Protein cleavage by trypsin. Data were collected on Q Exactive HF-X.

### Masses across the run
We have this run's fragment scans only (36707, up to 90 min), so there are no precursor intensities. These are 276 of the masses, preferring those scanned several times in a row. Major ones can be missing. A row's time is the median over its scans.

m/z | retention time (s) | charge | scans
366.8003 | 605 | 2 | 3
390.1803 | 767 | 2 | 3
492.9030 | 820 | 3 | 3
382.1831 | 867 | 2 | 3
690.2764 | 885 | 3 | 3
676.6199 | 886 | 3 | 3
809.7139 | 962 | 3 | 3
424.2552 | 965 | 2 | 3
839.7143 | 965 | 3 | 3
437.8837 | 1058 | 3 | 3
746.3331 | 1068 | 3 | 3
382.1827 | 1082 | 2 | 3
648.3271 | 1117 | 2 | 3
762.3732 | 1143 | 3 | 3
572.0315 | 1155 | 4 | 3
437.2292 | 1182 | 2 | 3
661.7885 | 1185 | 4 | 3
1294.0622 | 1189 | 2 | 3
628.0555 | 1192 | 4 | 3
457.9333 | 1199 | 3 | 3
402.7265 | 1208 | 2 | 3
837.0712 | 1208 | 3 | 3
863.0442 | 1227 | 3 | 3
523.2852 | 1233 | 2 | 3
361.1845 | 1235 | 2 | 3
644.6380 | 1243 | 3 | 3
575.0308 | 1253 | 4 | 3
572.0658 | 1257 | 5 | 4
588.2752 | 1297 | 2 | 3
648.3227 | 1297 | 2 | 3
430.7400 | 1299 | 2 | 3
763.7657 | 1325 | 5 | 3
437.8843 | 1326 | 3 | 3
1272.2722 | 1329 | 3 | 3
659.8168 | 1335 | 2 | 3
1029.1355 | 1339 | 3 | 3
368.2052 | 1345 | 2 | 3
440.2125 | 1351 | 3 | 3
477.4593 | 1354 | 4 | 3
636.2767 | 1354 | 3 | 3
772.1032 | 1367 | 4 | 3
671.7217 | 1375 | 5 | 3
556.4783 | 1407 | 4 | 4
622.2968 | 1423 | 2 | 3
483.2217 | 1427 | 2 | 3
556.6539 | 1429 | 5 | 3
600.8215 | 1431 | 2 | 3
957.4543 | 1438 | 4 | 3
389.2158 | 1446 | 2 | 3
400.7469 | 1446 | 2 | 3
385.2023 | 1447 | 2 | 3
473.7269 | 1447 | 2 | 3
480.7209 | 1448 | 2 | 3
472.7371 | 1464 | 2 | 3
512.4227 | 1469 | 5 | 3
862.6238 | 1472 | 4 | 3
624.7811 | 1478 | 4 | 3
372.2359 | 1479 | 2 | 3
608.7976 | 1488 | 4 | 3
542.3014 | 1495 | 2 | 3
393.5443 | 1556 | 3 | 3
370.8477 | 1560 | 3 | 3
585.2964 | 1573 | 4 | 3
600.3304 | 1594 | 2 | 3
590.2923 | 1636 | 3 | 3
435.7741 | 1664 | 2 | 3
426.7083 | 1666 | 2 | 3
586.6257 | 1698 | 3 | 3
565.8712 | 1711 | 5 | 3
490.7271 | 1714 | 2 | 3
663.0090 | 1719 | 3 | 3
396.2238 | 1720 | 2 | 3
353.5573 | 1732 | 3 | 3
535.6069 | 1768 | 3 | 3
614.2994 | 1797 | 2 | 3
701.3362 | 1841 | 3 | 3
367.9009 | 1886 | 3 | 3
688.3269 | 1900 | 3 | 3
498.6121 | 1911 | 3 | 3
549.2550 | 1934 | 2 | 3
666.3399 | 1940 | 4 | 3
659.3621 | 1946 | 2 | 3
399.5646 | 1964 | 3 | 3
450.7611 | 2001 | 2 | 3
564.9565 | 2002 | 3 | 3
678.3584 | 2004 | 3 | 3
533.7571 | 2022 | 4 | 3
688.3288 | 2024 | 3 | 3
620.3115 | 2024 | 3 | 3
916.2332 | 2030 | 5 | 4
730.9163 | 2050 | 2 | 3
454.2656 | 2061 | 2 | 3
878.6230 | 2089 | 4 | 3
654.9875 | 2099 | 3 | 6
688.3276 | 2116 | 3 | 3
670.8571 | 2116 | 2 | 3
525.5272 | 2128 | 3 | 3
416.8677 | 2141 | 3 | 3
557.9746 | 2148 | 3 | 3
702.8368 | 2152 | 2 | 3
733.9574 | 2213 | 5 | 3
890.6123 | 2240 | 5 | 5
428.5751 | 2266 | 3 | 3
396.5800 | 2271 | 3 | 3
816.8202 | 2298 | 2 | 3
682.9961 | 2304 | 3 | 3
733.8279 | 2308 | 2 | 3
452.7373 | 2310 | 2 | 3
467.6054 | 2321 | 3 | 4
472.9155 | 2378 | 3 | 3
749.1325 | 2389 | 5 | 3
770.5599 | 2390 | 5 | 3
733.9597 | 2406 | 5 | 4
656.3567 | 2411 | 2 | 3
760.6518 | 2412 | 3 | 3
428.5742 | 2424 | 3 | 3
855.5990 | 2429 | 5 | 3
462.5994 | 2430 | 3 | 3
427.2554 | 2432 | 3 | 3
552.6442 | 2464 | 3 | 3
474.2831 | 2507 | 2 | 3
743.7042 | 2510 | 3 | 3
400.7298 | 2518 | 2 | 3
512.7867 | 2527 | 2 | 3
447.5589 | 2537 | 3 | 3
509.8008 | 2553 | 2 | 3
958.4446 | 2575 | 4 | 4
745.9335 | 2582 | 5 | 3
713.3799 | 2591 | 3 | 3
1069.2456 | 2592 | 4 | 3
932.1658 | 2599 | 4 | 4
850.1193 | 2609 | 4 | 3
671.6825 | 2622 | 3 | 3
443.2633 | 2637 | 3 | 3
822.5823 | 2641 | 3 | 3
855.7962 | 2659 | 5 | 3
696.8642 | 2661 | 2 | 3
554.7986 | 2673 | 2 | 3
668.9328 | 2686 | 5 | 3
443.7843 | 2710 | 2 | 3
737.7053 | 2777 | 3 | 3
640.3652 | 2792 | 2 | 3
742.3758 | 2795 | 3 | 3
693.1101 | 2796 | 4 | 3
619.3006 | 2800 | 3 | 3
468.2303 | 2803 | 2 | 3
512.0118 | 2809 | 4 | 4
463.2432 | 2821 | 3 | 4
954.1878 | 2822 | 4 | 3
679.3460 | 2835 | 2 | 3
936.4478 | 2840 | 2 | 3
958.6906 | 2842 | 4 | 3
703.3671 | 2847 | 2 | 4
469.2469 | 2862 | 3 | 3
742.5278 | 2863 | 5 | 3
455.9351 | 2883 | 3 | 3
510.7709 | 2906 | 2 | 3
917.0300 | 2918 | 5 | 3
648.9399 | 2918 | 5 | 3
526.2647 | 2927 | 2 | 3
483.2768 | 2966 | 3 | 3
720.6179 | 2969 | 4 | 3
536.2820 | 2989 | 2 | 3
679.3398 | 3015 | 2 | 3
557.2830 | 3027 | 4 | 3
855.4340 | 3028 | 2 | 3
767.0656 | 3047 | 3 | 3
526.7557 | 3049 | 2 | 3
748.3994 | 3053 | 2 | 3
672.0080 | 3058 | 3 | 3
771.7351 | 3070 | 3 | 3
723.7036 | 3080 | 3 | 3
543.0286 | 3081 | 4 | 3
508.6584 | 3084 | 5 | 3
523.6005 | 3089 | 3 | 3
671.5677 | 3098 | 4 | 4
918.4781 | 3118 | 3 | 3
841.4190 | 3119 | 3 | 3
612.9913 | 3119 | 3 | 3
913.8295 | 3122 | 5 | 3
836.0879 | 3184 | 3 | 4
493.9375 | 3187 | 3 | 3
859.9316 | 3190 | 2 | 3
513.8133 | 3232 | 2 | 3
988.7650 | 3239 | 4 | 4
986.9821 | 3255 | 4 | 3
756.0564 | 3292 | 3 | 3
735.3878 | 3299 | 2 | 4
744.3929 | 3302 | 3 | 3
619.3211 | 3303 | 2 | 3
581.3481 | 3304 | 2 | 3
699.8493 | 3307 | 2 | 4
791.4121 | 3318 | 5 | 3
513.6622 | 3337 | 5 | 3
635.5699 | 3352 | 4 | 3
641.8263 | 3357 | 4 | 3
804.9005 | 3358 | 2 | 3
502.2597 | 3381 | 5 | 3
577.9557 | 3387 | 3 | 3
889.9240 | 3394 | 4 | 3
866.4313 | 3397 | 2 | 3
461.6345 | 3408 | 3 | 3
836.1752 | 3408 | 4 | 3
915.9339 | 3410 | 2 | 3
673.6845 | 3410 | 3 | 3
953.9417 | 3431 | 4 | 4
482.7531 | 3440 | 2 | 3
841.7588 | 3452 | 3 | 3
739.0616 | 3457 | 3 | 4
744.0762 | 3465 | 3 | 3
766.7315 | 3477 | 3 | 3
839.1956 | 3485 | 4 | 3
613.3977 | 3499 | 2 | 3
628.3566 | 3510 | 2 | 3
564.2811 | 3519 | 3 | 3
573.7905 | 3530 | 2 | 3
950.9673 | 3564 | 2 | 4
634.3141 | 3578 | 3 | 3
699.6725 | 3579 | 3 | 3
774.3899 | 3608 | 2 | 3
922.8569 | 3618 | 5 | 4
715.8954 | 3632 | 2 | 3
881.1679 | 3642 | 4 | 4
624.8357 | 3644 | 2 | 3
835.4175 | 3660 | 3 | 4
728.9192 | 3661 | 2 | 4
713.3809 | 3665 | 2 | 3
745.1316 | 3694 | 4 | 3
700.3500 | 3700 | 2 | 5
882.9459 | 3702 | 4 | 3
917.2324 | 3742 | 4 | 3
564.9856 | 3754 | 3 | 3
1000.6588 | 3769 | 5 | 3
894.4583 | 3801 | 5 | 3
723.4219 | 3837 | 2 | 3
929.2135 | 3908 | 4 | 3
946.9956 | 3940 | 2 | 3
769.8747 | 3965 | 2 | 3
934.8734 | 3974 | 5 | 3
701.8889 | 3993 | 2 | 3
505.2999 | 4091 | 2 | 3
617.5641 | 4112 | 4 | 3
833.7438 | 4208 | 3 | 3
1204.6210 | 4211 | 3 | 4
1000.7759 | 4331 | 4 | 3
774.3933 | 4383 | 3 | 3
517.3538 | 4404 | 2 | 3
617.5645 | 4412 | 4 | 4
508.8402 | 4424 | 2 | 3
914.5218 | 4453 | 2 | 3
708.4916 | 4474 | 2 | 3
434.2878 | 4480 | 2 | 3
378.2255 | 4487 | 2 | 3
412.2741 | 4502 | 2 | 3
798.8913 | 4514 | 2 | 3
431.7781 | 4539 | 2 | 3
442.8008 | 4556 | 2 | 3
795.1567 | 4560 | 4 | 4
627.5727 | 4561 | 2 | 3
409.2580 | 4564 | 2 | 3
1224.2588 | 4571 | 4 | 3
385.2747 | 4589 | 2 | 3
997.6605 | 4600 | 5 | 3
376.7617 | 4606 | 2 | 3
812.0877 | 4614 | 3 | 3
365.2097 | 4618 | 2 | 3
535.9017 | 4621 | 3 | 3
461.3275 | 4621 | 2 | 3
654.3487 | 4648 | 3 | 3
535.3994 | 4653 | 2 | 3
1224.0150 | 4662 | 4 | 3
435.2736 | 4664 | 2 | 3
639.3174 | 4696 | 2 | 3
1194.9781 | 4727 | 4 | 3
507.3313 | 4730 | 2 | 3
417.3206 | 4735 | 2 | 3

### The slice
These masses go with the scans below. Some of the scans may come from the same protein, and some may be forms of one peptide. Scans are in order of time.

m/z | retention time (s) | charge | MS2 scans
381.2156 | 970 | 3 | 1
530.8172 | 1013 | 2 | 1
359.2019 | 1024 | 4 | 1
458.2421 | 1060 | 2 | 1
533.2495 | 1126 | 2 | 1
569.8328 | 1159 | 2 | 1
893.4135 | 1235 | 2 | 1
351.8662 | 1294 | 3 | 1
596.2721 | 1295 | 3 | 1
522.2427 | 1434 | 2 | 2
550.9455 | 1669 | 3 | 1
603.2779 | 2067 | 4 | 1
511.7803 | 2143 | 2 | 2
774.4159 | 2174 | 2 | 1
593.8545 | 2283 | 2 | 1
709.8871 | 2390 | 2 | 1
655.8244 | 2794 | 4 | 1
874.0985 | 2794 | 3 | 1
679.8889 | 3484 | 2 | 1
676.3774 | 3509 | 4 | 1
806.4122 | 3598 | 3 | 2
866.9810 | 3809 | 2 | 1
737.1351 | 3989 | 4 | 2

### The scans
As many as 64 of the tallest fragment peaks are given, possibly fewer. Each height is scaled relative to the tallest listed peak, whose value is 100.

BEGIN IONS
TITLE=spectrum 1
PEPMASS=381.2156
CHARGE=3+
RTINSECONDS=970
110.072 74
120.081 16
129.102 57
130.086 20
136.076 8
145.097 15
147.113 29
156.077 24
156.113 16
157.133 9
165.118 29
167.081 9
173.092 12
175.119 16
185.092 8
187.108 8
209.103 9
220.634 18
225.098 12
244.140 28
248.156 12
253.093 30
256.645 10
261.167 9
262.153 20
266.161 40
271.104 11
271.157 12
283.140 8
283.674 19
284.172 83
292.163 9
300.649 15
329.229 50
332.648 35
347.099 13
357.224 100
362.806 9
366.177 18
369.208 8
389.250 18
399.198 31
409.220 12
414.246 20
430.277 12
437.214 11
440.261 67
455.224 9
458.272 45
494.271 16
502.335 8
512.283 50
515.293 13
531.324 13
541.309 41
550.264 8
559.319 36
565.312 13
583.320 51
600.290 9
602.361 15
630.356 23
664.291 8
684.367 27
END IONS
Assignment: RSITTALDHK 0.99
Assignments: y1 at 147.11, y2 at 284.17, y3 at 399.20, y4 at 512.28, y4 2+ at 256.65, y5 at 583.32, y5 2+ at 292.16, y6 at 684.37, b2 at 244.14, b3 at 357.22, b4 at 458.27, b5 at 559.32, b6 at 630.36, y1-H2O at 129.10, y1-NH3 at 130.09, y2-H2O at 266.16, y4-H2O at 494.27, y5-H2O at 565.31, b4-H2O at 440.26, b4-H2O 2+ at 220.63, b5-H2O at 541.31, b5-H2O 2+ at 271.16, a3 at 329.23, a4 at 430.28, a5 at 531.32, a6 at 602.36, internal TA-CO at 145.10, internal TA at 173.09, internal DH-CO at 225.10, internal DH at 253.09, internal LDH at 366.18, internal ALDH at 437.21, H immonium at 110.07

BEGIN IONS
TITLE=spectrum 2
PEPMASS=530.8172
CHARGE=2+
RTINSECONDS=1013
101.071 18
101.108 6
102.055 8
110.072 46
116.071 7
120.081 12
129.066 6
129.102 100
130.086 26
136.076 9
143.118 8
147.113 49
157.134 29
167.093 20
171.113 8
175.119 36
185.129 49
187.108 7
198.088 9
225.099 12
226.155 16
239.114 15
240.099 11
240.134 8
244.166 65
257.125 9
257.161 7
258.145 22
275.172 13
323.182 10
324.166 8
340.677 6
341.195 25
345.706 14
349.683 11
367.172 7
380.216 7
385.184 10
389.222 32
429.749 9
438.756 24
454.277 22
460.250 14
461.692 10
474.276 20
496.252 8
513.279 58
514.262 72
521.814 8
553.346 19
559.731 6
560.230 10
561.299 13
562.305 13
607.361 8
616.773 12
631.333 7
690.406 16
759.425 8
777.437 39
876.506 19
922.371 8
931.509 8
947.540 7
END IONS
Assignment: LAVSHVIH[+57.0215]K 0.90
Assignments: y1 at 147.11, y2 at 341.20, y3 at 454.28, y4 at 553.35, y5 at 690.41, y5 2+ at 345.71, y6 at 777.44, y6 2+ at 389.22, y7 at 876.51, y7 2+ at 438.76, y8 at 947.54, y8 2+ at 474.28, b2 at 185.13, b6 at 607.36, y1-H2O at 129.10, y1-NH3 at 130.09, y2-H2O at 323.18, y2-NH3 at 324.17, y6-H2O at 759.43, y6-H2O 2+ at 380.22, y7-H2O 2+ at 429.75, a2 at 157.13, precursor-H2O 2+ at 521.81, internal AV-CO at 143.12, internal AV at 171.11, internal VS at 187.11, internal SH at 225.10, internal AVS-H2O at 240.13, internal AVS at 258.15, K immonium at 101.11, H immonium at 110.07

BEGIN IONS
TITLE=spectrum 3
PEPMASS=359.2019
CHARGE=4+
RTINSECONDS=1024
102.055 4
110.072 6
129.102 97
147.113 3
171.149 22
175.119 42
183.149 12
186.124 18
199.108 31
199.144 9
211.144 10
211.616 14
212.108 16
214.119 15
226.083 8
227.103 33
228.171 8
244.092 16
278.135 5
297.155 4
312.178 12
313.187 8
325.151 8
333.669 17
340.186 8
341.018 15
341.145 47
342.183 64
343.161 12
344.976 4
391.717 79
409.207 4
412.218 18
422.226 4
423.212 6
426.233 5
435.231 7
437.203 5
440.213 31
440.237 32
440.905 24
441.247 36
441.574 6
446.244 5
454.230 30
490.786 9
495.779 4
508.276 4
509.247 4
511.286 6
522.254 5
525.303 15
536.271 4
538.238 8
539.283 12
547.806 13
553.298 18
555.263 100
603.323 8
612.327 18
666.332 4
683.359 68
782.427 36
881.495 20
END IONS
Assignment: LPENVVVKDQHR 0.99
Assignments: y1 at 175.12, y2 at 312.18, y3 at 440.24, y4 at 555.26, y4 2+ at 278.14, y5 at 683.36, y5 2+ at 342.18, y6 at 782.43, y6 2+ at 391.72, y7 at 881.50, y7 2+ at 441.25, y8 2+ at 490.79, y9 2+ at 547.81, y10 2+ at 612.33, y11 3+ at 440.91, b2 at 211.14, b3 at 340.19, b4 at 454.23, b5 at 553.30, y3-H2O at 422.23, y3-NH3 at 423.21, y3-NH3 2+ at 212.11, y4-NH3 at 538.24, y5-NH3 at 666.33, y5-NH3 2+ at 333.67, y10-H2O 2+ at 603.32, b4-NH3 at 437.20, b5-NH3 at 536.27, a2 at 183.15, a4 at 426.23, a5 at 525.30, internal VV-CO at 171.15, internal NV-CO at 186.12, internal PE-CO at 199.11, internal VV at 199.14, internal NV at 214.12, internal EN-H2O at 226.08, internal PE at 227.10, internal VK at 228.17, internal EN at 244.09, internal NVV at 313.19, internal ENV-H2O at 325.15, internal PEN at 341.15, internal ENV at 343.16, internal PENV at 440.21, internal KDQH at 509.25, internal PENVV at 539.28, E immonium at 102.06, H immonium at 110.07

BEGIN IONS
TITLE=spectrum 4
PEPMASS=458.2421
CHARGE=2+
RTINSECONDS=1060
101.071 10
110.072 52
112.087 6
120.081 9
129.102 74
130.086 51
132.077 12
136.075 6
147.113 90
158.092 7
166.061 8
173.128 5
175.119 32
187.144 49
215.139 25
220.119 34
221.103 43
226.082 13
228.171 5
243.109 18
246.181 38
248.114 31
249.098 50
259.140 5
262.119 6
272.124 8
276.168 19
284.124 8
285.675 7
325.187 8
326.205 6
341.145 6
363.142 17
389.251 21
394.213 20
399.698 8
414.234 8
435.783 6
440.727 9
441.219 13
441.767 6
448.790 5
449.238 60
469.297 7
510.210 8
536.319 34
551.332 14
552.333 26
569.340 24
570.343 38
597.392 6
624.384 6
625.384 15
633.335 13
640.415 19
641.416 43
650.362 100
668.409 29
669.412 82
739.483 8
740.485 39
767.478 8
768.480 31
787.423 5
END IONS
Assignment: QHNFLTR 0.99
Assignments: y1 at 175.12, y2 at 276.17, y3 at 389.25, y4 at 536.32, y5 at 650.36, y6 at 787.42, y6 2+ at 394.21, y1-NH3 at 158.09, y2-NH3 at 259.14, y5-NH3 at 633.34, b2-H2O at 248.11, b2-NH3 at 249.10, b3-NH3 at 363.14, b4-NH3 at 510.21, a1 at 101.07, precursor-H2O 2+ at 449.24, H immonium at 110.07, R-NH3 immonium at 112.09, F immonium at 120.08

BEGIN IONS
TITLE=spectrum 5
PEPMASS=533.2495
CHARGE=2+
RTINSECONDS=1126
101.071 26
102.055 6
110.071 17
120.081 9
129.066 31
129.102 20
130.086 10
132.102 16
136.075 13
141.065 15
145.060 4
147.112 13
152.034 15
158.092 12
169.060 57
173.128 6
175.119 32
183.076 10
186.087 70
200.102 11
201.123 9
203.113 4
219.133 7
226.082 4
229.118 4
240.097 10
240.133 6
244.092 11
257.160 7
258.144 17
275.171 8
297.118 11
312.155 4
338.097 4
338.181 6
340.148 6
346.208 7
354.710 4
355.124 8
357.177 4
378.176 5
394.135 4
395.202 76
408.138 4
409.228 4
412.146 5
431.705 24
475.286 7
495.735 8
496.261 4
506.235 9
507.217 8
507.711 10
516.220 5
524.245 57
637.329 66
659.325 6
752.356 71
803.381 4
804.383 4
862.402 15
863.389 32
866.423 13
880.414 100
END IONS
Assignment: GQQDLEGYR 0.99
Assignments: y1 at 175.12, y2 at 338.18, y3 at 395.20, y4 at 524.25, y5 at 637.33, y6 at 752.36, y7 at 880.41, b2 at 186.09, y3-NH3 at 378.18, y4-H2O at 506.24, y4-NH3 at 507.22, y7-H2O at 862.40, y7-NH3 at 863.39, y7-H2O 2+ at 431.71, y8-H2O 2+ at 495.74, b2-NH3 at 169.06, b3-NH3 at 297.12, b4-NH3 at 412.15, a2 at 158.09, internal DL-CO at 201.12, internal DL at 229.12, internal QD at 244.09, internal QDL at 357.18, Q immonium at 101.07, E immonium at 102.06, Y immonium at 136.08

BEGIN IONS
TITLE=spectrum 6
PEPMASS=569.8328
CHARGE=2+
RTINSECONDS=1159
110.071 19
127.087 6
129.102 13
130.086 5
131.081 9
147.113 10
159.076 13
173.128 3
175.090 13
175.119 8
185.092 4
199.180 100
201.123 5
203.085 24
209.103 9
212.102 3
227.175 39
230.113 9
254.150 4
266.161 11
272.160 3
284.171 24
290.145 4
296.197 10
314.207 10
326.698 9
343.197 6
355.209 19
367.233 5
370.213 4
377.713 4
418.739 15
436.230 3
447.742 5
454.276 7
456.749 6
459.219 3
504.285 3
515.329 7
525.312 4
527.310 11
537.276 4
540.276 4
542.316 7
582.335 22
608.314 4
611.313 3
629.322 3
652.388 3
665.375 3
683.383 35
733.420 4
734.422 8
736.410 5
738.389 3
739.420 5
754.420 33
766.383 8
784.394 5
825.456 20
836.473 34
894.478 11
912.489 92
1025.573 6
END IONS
Assignment: LLSAATGAVAHK 0.99
Assignments: y1 at 147.11, y2 at 284.17, y3 at 355.21, y4 at 454.28, y5 at 525.31, y6 at 582.34, y7 at 683.38, y8 at 754.42, y8 2+ at 377.71, y9 at 825.46, y10 at 912.49, y10 2+ at 456.75, y11 at 1025.57, b2 at 227.18, b3 at 314.21, y1-H2O at 129.10, y1-NH3 at 130.09, y2-H2O at 266.16, y7-H2O at 665.38, y8-H2O at 736.41, y10-H2O at 894.48, y10-H2O 2+ at 447.74, y11-H2O 2+ at 504.29, b3-H2O at 296.20, b4-H2O at 367.23, a2 at 199.18, internal SA-CO at 131.08, internal SA at 159.08, internal LS-CO at 173.13, internal LS at 201.12, internal AH at 209.10, internal SAA-H2O at 212.10, internal SAA at 230.11, internal LSA-H2O at 254.15, internal LSA at 272.16, internal LSAA at 343.20, H immonium at 110.07

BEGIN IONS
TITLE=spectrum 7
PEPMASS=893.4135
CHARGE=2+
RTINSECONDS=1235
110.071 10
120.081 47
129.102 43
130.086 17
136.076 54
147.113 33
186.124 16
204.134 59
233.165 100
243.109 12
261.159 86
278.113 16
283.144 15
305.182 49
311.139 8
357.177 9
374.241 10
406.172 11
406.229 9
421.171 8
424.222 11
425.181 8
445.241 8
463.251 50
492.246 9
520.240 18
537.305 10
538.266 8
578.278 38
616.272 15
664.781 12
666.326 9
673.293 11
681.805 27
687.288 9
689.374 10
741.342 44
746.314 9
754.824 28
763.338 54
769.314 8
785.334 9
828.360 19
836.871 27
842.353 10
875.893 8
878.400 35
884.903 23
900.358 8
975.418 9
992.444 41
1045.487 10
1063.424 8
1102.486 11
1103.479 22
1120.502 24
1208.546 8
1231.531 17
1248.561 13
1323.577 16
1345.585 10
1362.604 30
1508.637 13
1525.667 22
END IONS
Assignment: IFYNQQNHYDGTTGK 0.99
Assignments: y1 at 147.11, y2 at 204.13, y3 at 305.18, y4 at 406.23, y5 at 463.25, y6 at 578.28, y7 at 741.34, y8 at 878.40, y9 at 992.44, y10 at 1120.50, y11 at 1248.56, y12 at 1362.60, y12 2+ at 681.81, y13 at 1525.67, y13 2+ at 763.34, y14 2+ at 836.87, b2 at 261.16, b3 at 424.22, b4 at 538.27, b5 at 666.33, b8 at 1045.49, b9 at 1208.55, b10 at 1323.58, y1-H2O at 129.10, y1-NH3 at 130.09, y2-H2O at 186.12, y5-H2O at 445.24, y9-NH3 at 975.42, y10-H2O at 1102.49, y10-NH3 at 1103.48, y11-NH3 at 1231.53, y11-NH3 2+ at 616.27, y12-NH3 at 1345.59, y12-NH3 2+ at 673.29, y13-NH3 at 1508.64, y13-NH3 2+ at 754.82, y14-NH3 2+ at 828.36, a2 at 233.17, precursor-NH3 2+ at 884.90, internal NQ at 243.11, internal YN at 278.11, internal FY-CO at 283.14, internal FY at 311.14, internal YNQ at 406.17, internal FYN at 425.18, H immonium at 110.07, F immonium at 120.08, Y immonium at 136.08

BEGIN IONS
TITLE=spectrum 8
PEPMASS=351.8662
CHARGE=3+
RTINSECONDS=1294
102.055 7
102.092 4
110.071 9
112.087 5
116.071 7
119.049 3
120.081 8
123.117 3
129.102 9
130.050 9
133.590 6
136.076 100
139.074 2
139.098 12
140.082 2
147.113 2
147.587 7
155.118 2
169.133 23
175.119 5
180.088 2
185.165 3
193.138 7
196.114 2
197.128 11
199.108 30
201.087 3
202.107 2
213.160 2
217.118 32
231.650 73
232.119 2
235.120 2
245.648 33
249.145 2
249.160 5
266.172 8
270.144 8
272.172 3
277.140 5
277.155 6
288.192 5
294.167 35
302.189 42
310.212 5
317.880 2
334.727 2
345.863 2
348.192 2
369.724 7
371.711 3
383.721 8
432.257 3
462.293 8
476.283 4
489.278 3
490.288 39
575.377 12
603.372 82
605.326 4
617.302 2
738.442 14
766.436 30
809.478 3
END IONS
Assignment: RHPVLYAPT 0.99
Assignments: y2 at 217.12, b2 at 294.17, b2 2+ at 147.59, b3 2+ at 196.11, b4 at 490.29, b4 2+ at 245.65, b5 at 603.37, b5 2+ at 302.19, b6 at 766.44, b6 2+ at 383.72, y1-H2O at 102.06, y2-H2O at 199.11, y3-H2O at 270.14, b2-NH3 at 277.14, b2-NH3 2+ at 139.07, a2 at 266.17, a4 at 462.29, a5 at 575.38, a6 at 738.44, precursor-H2O 3+ at 345.86, internal PV-CO at 169.13, internal VL-CO at 185.17, internal PV at 197.13, internal VL at 213.16, internal HP at 235.12, internal LY-CO at 249.16, internal LY at 277.16, internal PVL at 310.21, internal LYA at 348.19, H immonium at 110.07, R-NH3 immonium at 112.09, Y immonium at 136.08

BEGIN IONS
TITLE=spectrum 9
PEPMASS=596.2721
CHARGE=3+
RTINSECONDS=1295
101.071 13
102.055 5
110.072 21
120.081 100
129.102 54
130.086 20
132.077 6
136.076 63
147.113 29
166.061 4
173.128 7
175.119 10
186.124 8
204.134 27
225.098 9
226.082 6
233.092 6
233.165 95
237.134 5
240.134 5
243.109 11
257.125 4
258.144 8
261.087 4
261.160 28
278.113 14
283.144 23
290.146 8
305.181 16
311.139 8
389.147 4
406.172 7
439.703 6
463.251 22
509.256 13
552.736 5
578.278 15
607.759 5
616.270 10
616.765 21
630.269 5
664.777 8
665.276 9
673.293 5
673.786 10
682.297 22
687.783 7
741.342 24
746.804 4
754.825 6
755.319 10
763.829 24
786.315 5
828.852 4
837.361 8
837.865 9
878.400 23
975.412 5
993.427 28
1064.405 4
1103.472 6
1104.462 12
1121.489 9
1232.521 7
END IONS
Relative to scan 7, the neutral mass is about 0.98 Da heavier. Shared peaks include scan 7's b2, y1, y2, y3, y5, y6, y7 and y8. Moved by the same mass, divided by the ion's charge: that scan's y9 to 993.43, y10 to 1121.49, y12 2+ to 682.30, y13 2+ to 763.83, y14 2+ to 837.36.
Assignment: IFYNQQN[+0.9840]HYDGTTGK 0.98
Assignments: y1 at 147.11, y2 at 204.13, y3 at 305.18, y5 at 463.25, y6 at 578.28, y7 at 741.34, y8 at 878.40, y8 2+ at 439.70, y9 at 993.43, y10 at 1121.49, y12 2+ at 682.30, y13 2+ at 763.83, y14 2+ at 837.36, b2 at 261.16, y1-H2O at 129.10, y1-NH3 at 130.09, y2-H2O at 186.12, y9-H2O at 975.41, y10-H2O at 1103.47, y10-NH3 at 1104.46, y10-NH3 2+ at 552.74, y11-NH3 at 1232.52, y11-H2O 2+ at 616.27, y11-NH3 2+ at 616.77, y12-H2O 2+ at 673.29, y12-NH3 2+ at 673.79, y13-H2O 2+ at 754.83, y13-NH3 2+ at 755.32, y14-NH3 2+ at 828.85, a2 at 233.17, internal NQ at 243.11, internal QQ at 257.13, internal YN at 278.11, internal FY-CO at 283.14, internal FY at 311.14, internal YNQ at 406.17, Q immonium at 101.07, H immonium at 110.07, F immonium at 120.08, Y immonium at 136.08, y14 2+ 13C at 837.87

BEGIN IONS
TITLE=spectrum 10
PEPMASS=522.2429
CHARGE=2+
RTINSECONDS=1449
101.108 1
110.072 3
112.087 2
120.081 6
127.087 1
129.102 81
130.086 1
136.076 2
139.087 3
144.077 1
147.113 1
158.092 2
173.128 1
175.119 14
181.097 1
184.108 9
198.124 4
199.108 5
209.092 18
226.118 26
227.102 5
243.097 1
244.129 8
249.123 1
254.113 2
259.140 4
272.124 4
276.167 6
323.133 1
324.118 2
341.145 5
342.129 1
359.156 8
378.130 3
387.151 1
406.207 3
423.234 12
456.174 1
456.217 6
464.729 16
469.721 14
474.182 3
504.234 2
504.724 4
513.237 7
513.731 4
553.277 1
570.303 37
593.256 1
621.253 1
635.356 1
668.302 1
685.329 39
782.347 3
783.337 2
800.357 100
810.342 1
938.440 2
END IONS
Assignment: DKDDFFTR 0.99
Assignments: y1 at 175.12, y2 at 276.17, y3 at 423.23, y4 at 570.30, y5 at 685.33, y6 at 800.36, y7 2+ at 464.73, b2 at 244.13, b3 at 359.16, b4 at 474.18, b5 at 621.25, y1-NH3 at 158.09, y2-NH3 at 259.14, y3-NH3 at 406.21, y4-NH3 at 553.28, y5-NH3 at 668.30, y6-H2O at 782.35, y6-NH3 at 783.34, y7-NH3 2+ at 456.22, b2-H2O at 226.12, b2-NH3 at 227.10, b3-H2O at 341.15, b3-NH3 at 342.13, b4-H2O at 456.17, a5 at 593.26, precursor-H2O 2+ at 513.24, precursor-NH3 2+ at 513.73, internal FT at 249.12, internal DDF at 378.13, K immonium at 101.11, R-NH3 immonium at 112.09, F immonium at 120.08

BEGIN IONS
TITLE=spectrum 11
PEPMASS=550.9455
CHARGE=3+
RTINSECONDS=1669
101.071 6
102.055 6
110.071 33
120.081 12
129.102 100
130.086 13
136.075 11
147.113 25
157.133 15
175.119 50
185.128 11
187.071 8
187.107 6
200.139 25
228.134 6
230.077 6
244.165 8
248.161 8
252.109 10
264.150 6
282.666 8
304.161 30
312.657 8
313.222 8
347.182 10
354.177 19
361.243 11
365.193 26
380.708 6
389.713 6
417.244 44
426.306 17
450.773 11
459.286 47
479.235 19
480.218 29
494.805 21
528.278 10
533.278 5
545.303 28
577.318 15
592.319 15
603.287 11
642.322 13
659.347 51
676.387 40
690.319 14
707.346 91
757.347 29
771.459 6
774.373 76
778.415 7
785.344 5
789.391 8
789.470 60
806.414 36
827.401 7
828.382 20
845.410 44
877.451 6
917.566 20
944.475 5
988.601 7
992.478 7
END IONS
Assignment: NLHNLDVADNQLER 0.99
Assignments: y1 at 175.12, y2 at 304.16, y3 at 417.24, y4 at 545.30, y5 at 659.35, y6 at 774.37, y7 at 845.41, y8 at 944.48, b2 at 228.13, b3 at 365.19, b4 at 479.24, b5 at 592.32, b6 at 707.35, b6 2+ at 354.18, b7 at 806.41, b8 at 877.45, b9 at 992.48, y4-NH3 at 528.28, y4-H2O 2+ at 264.15, y5-NH3 at 642.32, y6-NH3 at 757.35, y7-H2O at 827.40, y7-NH3 at 828.38, b3-H2O at 347.18, b6-NH3 at 690.32, b7-NH3 at 789.39, a2 at 200.14, a7 at 778.42, internal AD at 187.07, internal DN at 230.08, internal HN at 252.11, internal HNLD at 480.22, Q immonium at 101.07, E immonium at 102.06, H immonium at 110.07

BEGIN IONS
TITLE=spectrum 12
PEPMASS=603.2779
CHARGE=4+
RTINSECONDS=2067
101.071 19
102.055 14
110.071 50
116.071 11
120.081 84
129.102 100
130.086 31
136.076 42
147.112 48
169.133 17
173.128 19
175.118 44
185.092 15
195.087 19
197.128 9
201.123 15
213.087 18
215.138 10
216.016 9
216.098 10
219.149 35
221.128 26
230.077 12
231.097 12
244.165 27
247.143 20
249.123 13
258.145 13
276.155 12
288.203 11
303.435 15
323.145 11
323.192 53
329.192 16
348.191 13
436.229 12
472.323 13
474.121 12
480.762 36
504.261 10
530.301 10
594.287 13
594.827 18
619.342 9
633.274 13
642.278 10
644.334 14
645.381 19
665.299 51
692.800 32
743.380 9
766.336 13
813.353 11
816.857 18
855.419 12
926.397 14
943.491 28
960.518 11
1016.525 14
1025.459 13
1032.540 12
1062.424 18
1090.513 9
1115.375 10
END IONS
Assignment: GHGAINDLTFTEEVDM[+15.9949]KEMEK 0.75; alternatively GHGAINDLTFTEEVDMKEM[+15.9949]EK 0.25
Localization is not certain.
Assignments for the first candidate: y1 at 147.11, y2 at 276.16, y7 at 926.40, y8 at 1025.46, y10 2+ at 642.28, y11 2+ at 692.80, y12 2+ at 766.34, y13 2+ at 816.86, b2 at 195.09, b4 at 323.15, b5 at 436.23, b7 at 665.30, y1-H2O at 129.10, y1-NH3 at 130.09, y2-H2O at 258.15, y10-H2O 2+ at 633.27, E immonium at 102.06, H immonium at 110.07, F immonium at 120.08

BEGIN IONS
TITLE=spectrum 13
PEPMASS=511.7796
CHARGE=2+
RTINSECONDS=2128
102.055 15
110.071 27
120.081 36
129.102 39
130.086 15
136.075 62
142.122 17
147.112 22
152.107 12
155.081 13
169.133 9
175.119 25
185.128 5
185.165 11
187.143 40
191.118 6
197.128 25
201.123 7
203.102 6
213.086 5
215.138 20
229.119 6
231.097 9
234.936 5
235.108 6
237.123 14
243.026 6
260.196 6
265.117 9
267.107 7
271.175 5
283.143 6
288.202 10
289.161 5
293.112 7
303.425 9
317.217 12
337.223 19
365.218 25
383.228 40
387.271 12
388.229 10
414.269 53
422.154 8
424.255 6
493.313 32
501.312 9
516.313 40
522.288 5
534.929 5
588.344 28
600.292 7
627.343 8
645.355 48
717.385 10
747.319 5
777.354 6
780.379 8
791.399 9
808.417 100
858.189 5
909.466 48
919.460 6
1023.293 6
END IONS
Assignment: LTYEEVLR 0.99
Assignments: y1 at 175.12, y2 at 288.20, y3 at 387.27, y4 at 516.31, y5 at 645.36, y6 at 808.42, y7 at 909.47, b2 at 215.14, y2-NH3 at 271.18, y5-H2O at 627.34, y6-NH3 at 791.40, b2-H2O at 197.13, a2 at 187.14, internal EV-CO at 201.12, internal EV at 229.12, internal TY-CO at 237.12, internal TY at 265.12, internal YE at 293.11, internal YEE at 422.15, E immonium at 102.06, Y immonium at 136.08

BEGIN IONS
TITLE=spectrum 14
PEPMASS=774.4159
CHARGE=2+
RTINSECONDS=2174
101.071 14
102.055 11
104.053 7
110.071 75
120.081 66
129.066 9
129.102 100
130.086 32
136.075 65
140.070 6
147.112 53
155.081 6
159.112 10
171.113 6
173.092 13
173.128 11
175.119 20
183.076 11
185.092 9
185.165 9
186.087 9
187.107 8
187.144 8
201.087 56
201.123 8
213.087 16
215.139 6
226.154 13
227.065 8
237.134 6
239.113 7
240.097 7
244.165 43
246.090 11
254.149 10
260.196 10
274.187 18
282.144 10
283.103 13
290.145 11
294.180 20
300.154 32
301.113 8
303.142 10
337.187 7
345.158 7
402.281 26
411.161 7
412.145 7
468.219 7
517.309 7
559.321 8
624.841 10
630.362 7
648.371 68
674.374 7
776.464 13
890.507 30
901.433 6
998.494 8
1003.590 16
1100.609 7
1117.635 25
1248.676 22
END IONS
Assignment: EAVMNINKPGSLFK 0.99
Assignments: y1 at 147.11, y2 at 294.18, y6 at 648.37, y7 at 776.46, y8 at 890.51, y9 at 1003.59, y10 at 1117.64, y10 2+ at 559.32, y11 at 1248.68, y11 2+ at 624.84, y12 2+ at 674.37, b2 at 201.09, b3 at 300.15, y1-H2O at 129.10, y1-NH3 at 130.09, y6-H2O at 630.36, y10-NH3 at 1100.61, b2-H2O at 183.08, b3-H2O at 282.14, a1 at 102.06, a2 at 173.09, internal PG at 155.08, internal AV at 171.11, internal SL-CO at 173.13, internal SL at 201.12, internal KP at 226.15, internal MN at 246.09, internal VMN at 345.16, M immonium at 104.05, F immonium at 120.08

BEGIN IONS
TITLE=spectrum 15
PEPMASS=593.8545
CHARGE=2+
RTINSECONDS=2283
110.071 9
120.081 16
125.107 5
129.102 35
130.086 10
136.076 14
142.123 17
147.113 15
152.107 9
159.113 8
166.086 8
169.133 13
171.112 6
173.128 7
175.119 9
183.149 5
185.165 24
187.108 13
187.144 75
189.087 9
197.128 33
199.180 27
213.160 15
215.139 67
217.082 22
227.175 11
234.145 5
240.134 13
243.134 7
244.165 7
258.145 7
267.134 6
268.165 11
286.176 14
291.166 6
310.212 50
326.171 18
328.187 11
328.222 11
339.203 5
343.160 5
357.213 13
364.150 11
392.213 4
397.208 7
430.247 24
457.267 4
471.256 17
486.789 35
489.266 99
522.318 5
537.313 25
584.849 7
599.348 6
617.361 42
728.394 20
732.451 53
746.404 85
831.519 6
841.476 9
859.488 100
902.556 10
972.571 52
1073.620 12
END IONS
Assignment: LTIIEKPTGSK 0.99
Assignments: y1 at 147.11, y2 at 234.15, y3 at 291.17, y4 at 392.21, y5 at 489.27, y6 at 617.36, y7 at 746.40, y8 at 859.49, y8 2+ at 430.25, y9 at 972.57, y9 2+ at 486.79, y10 at 1073.62, y10 2+ at 537.31, b2 at 215.14, b3 at 328.22, y1-H2O at 129.10, y1-NH3 at 130.09, y5-H2O at 471.26, y6-H2O at 599.35, y7-H2O at 728.39, y8-H2O at 841.48, b2-H2O at 197.13, b3-H2O at 310.21, a2 at 187.14, precursor-H2O 2+ at 584.85, internal II-CO at 199.18, internal II at 227.18, internal EK-H2O at 240.13, internal IE at 243.13, internal EK at 258.15, internal PTGS at 343.16, internal TIIE at 457.27

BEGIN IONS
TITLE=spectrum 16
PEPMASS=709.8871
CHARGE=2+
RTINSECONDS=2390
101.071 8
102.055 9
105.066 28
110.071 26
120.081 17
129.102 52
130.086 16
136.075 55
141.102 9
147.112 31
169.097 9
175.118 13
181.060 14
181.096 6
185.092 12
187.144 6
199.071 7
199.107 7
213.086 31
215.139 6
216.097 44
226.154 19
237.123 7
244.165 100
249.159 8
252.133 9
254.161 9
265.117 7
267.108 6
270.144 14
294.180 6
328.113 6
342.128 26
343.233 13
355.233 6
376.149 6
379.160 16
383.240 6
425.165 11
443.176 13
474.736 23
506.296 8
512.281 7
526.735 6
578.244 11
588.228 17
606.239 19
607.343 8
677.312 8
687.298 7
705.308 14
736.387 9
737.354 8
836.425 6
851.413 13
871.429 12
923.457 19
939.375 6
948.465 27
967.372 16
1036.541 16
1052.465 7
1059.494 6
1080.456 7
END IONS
Assignment: APTILSVANQYNK 0.99
Assignments: y1 at 147.11, y6 at 737.35, y7 at 836.43, y8 at 923.46, y9 at 1036.54, b2 at 169.10, b3 at 270.14, y1-H2O at 129.10, y1-NH3 at 130.09, b3-H2O at 252.13, a2 at 141.10, Q immonium at 101.07, Y immonium at 136.08

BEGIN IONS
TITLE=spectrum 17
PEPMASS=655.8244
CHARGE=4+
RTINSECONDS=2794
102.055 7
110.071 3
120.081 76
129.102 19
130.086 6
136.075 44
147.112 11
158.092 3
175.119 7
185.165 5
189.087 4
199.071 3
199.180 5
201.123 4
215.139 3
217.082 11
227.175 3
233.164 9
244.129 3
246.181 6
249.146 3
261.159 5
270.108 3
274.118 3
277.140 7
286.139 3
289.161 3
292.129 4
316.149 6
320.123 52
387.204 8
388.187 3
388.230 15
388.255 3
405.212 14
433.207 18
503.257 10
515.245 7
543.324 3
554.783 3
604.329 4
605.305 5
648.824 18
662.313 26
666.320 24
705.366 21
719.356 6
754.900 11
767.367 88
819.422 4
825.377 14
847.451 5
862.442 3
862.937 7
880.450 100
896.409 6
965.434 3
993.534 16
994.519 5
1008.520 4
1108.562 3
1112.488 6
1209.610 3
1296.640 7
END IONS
Assignment: KDAEAFYASEVLSTNFKDSEAAVK 0.99
Assignments: y1 at 147.11, y2 at 246.18, y4 at 388.26, y6 at 604.33, y7 at 719.36, y8 at 847.45, y9 at 994.52, y10 at 1108.56, y10 2+ at 554.78, y11 at 1209.61, y11 2+ at 605.31, y12 at 1296.64, y12 2+ at 648.82, y13 2+ at 705.37, y14 2+ at 754.90, y15 2+ at 819.42, y16 2+ at 862.94, b2 at 244.13, b5 at 515.25, b6 at 662.31, b7 at 825.38, b8 at 896.41, b10 at 1112.49, y1-H2O at 129.10, y1-NH3 at 130.09, b9-H2O at 965.43, internal SEV at 316.15, E immonium at 102.06, F immonium at 120.08, Y immonium at 136.08

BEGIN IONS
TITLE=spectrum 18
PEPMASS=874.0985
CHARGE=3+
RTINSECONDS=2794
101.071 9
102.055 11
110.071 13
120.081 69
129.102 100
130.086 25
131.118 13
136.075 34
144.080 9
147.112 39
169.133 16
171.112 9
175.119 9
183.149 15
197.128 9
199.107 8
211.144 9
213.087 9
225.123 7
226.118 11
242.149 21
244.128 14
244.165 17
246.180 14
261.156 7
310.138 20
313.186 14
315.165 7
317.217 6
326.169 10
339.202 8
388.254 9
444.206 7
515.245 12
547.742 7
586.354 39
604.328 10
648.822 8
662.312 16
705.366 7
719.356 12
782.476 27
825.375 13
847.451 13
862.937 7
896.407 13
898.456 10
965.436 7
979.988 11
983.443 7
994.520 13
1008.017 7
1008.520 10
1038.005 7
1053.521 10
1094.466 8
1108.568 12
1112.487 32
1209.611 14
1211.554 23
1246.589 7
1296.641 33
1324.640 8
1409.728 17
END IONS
Same neutral mass as scan 17, in a different charge state and at about the same time. Shared peaks include that scan's y8, y9, y10, y11, y12, y12 2+, y13 2+ and y16 2+.
Assignment: KDAEAFYASEVLSTNFKDSEAAVK 0.99
Assignments: y1 at 147.11, y2 at 246.18, y3 at 317.22, y4 at 388.25, y6 at 604.33, y7 at 719.36, y8 at 847.45, y9 at 994.52, y10 at 1108.57, y11 at 1209.61, y12 at 1296.64, y12 2+ at 648.82, y13 at 1409.73, y13 2+ at 705.37, y16 2+ at 862.94, y17 2+ at 898.46, y18 2+ at 979.99, y19 2+ at 1053.52, y23 2+ at 1246.59, b2 at 244.13, b3 at 315.17, b4 at 444.21, b5 at 515.25, b6 at 662.31, b7 at 825.38, b8 at 896.41, b9 at 983.44, b10 at 1112.49, b11 at 1211.55, b12 at 1324.64, y1-H2O at 129.10, y1-NH3 at 130.09, b2-H2O at 226.12, b9-H2O at 965.44, b10-H2O at 1094.47, b10-H2O 2+ at 547.74, internal AV at 171.11, internal AAV at 242.15, E immonium at 102.06, F immonium at 120.08, Y immonium at 136.08

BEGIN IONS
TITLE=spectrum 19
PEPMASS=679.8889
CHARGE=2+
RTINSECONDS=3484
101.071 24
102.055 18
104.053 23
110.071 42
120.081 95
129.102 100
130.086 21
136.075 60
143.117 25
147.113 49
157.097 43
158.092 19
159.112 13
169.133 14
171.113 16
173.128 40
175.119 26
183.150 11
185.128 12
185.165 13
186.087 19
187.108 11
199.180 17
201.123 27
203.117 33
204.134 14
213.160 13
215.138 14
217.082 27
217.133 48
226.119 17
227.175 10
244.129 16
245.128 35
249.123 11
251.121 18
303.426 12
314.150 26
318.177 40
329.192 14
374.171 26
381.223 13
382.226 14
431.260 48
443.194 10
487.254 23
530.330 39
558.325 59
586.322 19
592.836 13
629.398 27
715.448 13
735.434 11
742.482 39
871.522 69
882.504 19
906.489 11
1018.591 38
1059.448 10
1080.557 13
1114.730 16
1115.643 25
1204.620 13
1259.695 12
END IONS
Assignment: VGSPFELVVIGNK 0.99
Assignments: y1 at 147.11, y3 at 318.18, y4 at 431.26, y5 at 530.33, y6 at 629.40, y7 at 742.48, y8 at 871.52, y9 at 1018.59, y10 at 1115.64, y10 2+ at 558.33, y12 at 1259.70, b2 at 157.10, b3 at 244.13, y1-NH3 at 130.09, y11-H2O 2+ at 592.84, b3-H2O at 226.12, a2 at 129.10, internal IG-CO at 143.12, internal IG at 171.11, internal LV-CO at 185.17, internal LV at 213.16, internal PF-CO at 217.13, internal PF at 245.13, internal PFE at 374.17, internal PFEL at 487.25, internal PFELV at 586.32, E immonium at 102.06, F immonium at 120.08

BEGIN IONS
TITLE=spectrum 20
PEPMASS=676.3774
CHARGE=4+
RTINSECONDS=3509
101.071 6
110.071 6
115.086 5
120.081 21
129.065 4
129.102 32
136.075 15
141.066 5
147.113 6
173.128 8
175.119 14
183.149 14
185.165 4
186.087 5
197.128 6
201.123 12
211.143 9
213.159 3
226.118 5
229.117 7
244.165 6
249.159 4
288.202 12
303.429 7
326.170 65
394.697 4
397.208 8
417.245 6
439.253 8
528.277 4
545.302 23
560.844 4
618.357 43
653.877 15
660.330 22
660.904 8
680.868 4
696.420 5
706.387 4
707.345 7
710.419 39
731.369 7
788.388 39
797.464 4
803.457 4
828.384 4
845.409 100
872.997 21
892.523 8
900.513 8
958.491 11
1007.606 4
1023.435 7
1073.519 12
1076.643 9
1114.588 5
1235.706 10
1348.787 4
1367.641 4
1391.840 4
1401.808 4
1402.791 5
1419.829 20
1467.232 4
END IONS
Assignment: TNKPSRLPILDIAPLDIGGADQEIR 0.99
Assignments: y1 at 175.12, y2 at 288.20, y3 at 417.25, y4 at 545.30, y5 at 660.33, y6 at 731.37, y7 at 788.39, y7 2+ at 394.70, y8 at 845.41, y9 at 958.49, y10 at 1073.52, b5 at 528.28, b7 at 797.46, b9 at 1007.61, b10 2+ at 560.84, b11 at 1235.71, b11 2+ at 618.36, b12 at 1348.79, b13 at 1419.83, b13 2+ at 710.42, b16 2+ at 873.00, y8-NH3 at 828.38, b13-H2O at 1401.81, b13-NH3 at 1402.79, a13 at 1391.84, internal GA at 129.07, internal LP-CO at 183.15, internal GGA at 186.09, internal LD-CO at 201.12, internal LP at 211.14, internal LD at 229.12, internal PLD at 326.17, internal DIAP at 397.21, internal PILD at 439.25, Q immonium at 101.07

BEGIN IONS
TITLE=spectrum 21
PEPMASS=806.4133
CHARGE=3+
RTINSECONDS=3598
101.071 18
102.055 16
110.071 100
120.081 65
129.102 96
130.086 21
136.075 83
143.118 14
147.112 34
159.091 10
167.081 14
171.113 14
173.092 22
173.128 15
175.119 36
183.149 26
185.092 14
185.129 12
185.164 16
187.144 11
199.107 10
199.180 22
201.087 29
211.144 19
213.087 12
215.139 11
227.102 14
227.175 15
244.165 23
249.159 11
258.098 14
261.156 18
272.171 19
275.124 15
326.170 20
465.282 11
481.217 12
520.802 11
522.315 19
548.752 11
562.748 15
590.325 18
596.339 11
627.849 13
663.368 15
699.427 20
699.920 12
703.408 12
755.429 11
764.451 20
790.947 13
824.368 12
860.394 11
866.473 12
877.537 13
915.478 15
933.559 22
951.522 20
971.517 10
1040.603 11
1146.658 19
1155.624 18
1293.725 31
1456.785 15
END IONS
Assignment: HHSDFLSHYFGGVAQTVLVFR 0.90
Assignments: y1 at 175.12, y8 at 933.56, y11 at 1146.66, y12 at 1293.73, y13 at 1456.79, b2 at 275.12, b7 at 824.37, b8 2+ at 481.22, b9 2+ at 562.75, Q immonium at 101.07, H immonium at 110.07, F immonium at 120.08, Y immonium at 136.08

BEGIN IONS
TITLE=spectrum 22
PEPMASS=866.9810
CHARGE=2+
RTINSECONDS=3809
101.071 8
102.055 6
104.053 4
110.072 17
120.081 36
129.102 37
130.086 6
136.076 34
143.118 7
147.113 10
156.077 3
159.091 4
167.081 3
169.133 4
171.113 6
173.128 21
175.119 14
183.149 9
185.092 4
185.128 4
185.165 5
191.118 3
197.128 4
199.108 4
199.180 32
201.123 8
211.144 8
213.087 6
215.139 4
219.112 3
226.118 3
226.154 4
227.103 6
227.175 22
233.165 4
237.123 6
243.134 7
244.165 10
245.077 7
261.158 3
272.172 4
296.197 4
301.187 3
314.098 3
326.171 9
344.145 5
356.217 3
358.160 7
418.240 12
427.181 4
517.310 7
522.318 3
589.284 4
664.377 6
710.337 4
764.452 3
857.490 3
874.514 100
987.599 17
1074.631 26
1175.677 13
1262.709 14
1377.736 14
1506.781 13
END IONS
Assignment: ILEDSTSLPLFVGSVR 0.99
Assignments: y1 at 175.12, y4 at 418.24, y5 at 517.31, y6 at 664.38, y8 at 874.51, y9 at 987.60, y10 at 1074.63, y11 at 1175.68, y12 at 1262.71, y13 at 1377.74, y14 at 1506.78, b2 at 227.18, b3 at 356.22, y8-NH3 at 857.49, a2 at 199.18, internal SL-CO at 173.13, internal LP-CO at 183.15, internal SL at 201.12, internal LP at 211.14, internal LE-CO at 215.14, internal LF-CO at 233.17, internal LE at 243.13, internal ED at 245.08, internal LF at 261.16, internal LED at 358.16, E immonium at 102.06, F immonium at 120.08

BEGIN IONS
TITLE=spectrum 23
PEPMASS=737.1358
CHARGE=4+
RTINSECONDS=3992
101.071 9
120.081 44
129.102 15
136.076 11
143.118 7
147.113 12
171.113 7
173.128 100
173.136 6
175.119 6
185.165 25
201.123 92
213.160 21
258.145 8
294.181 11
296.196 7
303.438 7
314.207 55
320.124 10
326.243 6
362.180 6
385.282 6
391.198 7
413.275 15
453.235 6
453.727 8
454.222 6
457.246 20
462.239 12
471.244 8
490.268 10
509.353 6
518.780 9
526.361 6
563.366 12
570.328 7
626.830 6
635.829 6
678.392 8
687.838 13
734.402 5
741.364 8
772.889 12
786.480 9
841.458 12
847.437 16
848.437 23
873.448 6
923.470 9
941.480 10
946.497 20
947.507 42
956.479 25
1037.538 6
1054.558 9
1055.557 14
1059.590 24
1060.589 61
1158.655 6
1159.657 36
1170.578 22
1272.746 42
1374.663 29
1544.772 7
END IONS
Assignment: QNIRDNISLFSLGIGFDVDYDFLKR 0.99
Assignments: y1 at 175.12, y4 at 563.37, y5 at 678.39, y6 at 841.46, y7 at 956.48, y8 at 1055.56, y9 at 1170.58, y11 at 1374.66, y11 2+ at 687.84, y13 at 1544.77, y13 2+ at 772.89, b6 at 741.36, b8 at 941.48, b8 2+ at 471.24, b9 at 1054.56, b6-H2O 2+ at 362.18, b8-H2O at 923.47, b8-H2O 2+ at 462.24, b9-NH3 at 1037.54, b9-H2O 2+ at 518.78, b11-H2O 2+ at 635.83, a1 at 101.07, internal SLG at 258.15, internal GFD at 320.12, F immonium at 120.08, Y immonium at 136.08
Apparently also in the isolation window: TVLVLVNYIYFK (2+), giving y1 at 147.11, b2 at 201.12, y2 at 294.18, b3 at 314.21, b4 at 413.28, y3 at 457.25, b5 at 526.36, y4 at 570.33, y6 at 847.44, y7 at 946.50, y8 at 1059.59, y9 at 1158.66

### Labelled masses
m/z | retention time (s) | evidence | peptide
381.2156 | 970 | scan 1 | RSITTALDHK
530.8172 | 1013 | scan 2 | LAVSHVIH[+57.0215]K
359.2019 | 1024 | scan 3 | LPENVVVKDQHR
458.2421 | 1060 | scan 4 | QHNFLTR
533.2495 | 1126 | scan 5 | GQQDLEGYR
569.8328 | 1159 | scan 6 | LLSAATGAVAHK
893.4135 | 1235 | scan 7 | IFYNQQNHYDGTTGK
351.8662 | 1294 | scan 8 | RHPVLYAPT
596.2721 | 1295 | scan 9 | IFYNQQN[+0.9840]HYDGTTGK
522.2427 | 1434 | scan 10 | DKDDFFTR
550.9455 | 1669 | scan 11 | NLHNLDVADNQLER
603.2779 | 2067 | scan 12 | GHGAINDLTFTEEVDM[+15.9949]KEMEK (site uncertain)
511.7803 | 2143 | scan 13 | LTYEEVLR
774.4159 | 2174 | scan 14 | EAVMNINKPGSLFK
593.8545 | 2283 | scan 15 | LTIIEKPTGSK
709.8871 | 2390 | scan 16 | APTILSVANQYNK
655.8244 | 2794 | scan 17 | KDAEAFYASEVLSTNFKDSEAAVK
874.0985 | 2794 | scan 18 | KDAEAFYASEVLSTNFKDSEAAVK
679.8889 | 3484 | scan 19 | VGSPFELVVIGNK
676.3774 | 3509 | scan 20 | TNKPSRLPILDIAPLDIGGADQEIR
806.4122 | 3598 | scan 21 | HHSDFLSHYFGGVAQTVLVFR
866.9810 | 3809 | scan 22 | ILEDSTSLPLFVGSVR
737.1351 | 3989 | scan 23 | QNIRDNISLFSLGIGFDVDYDFLKR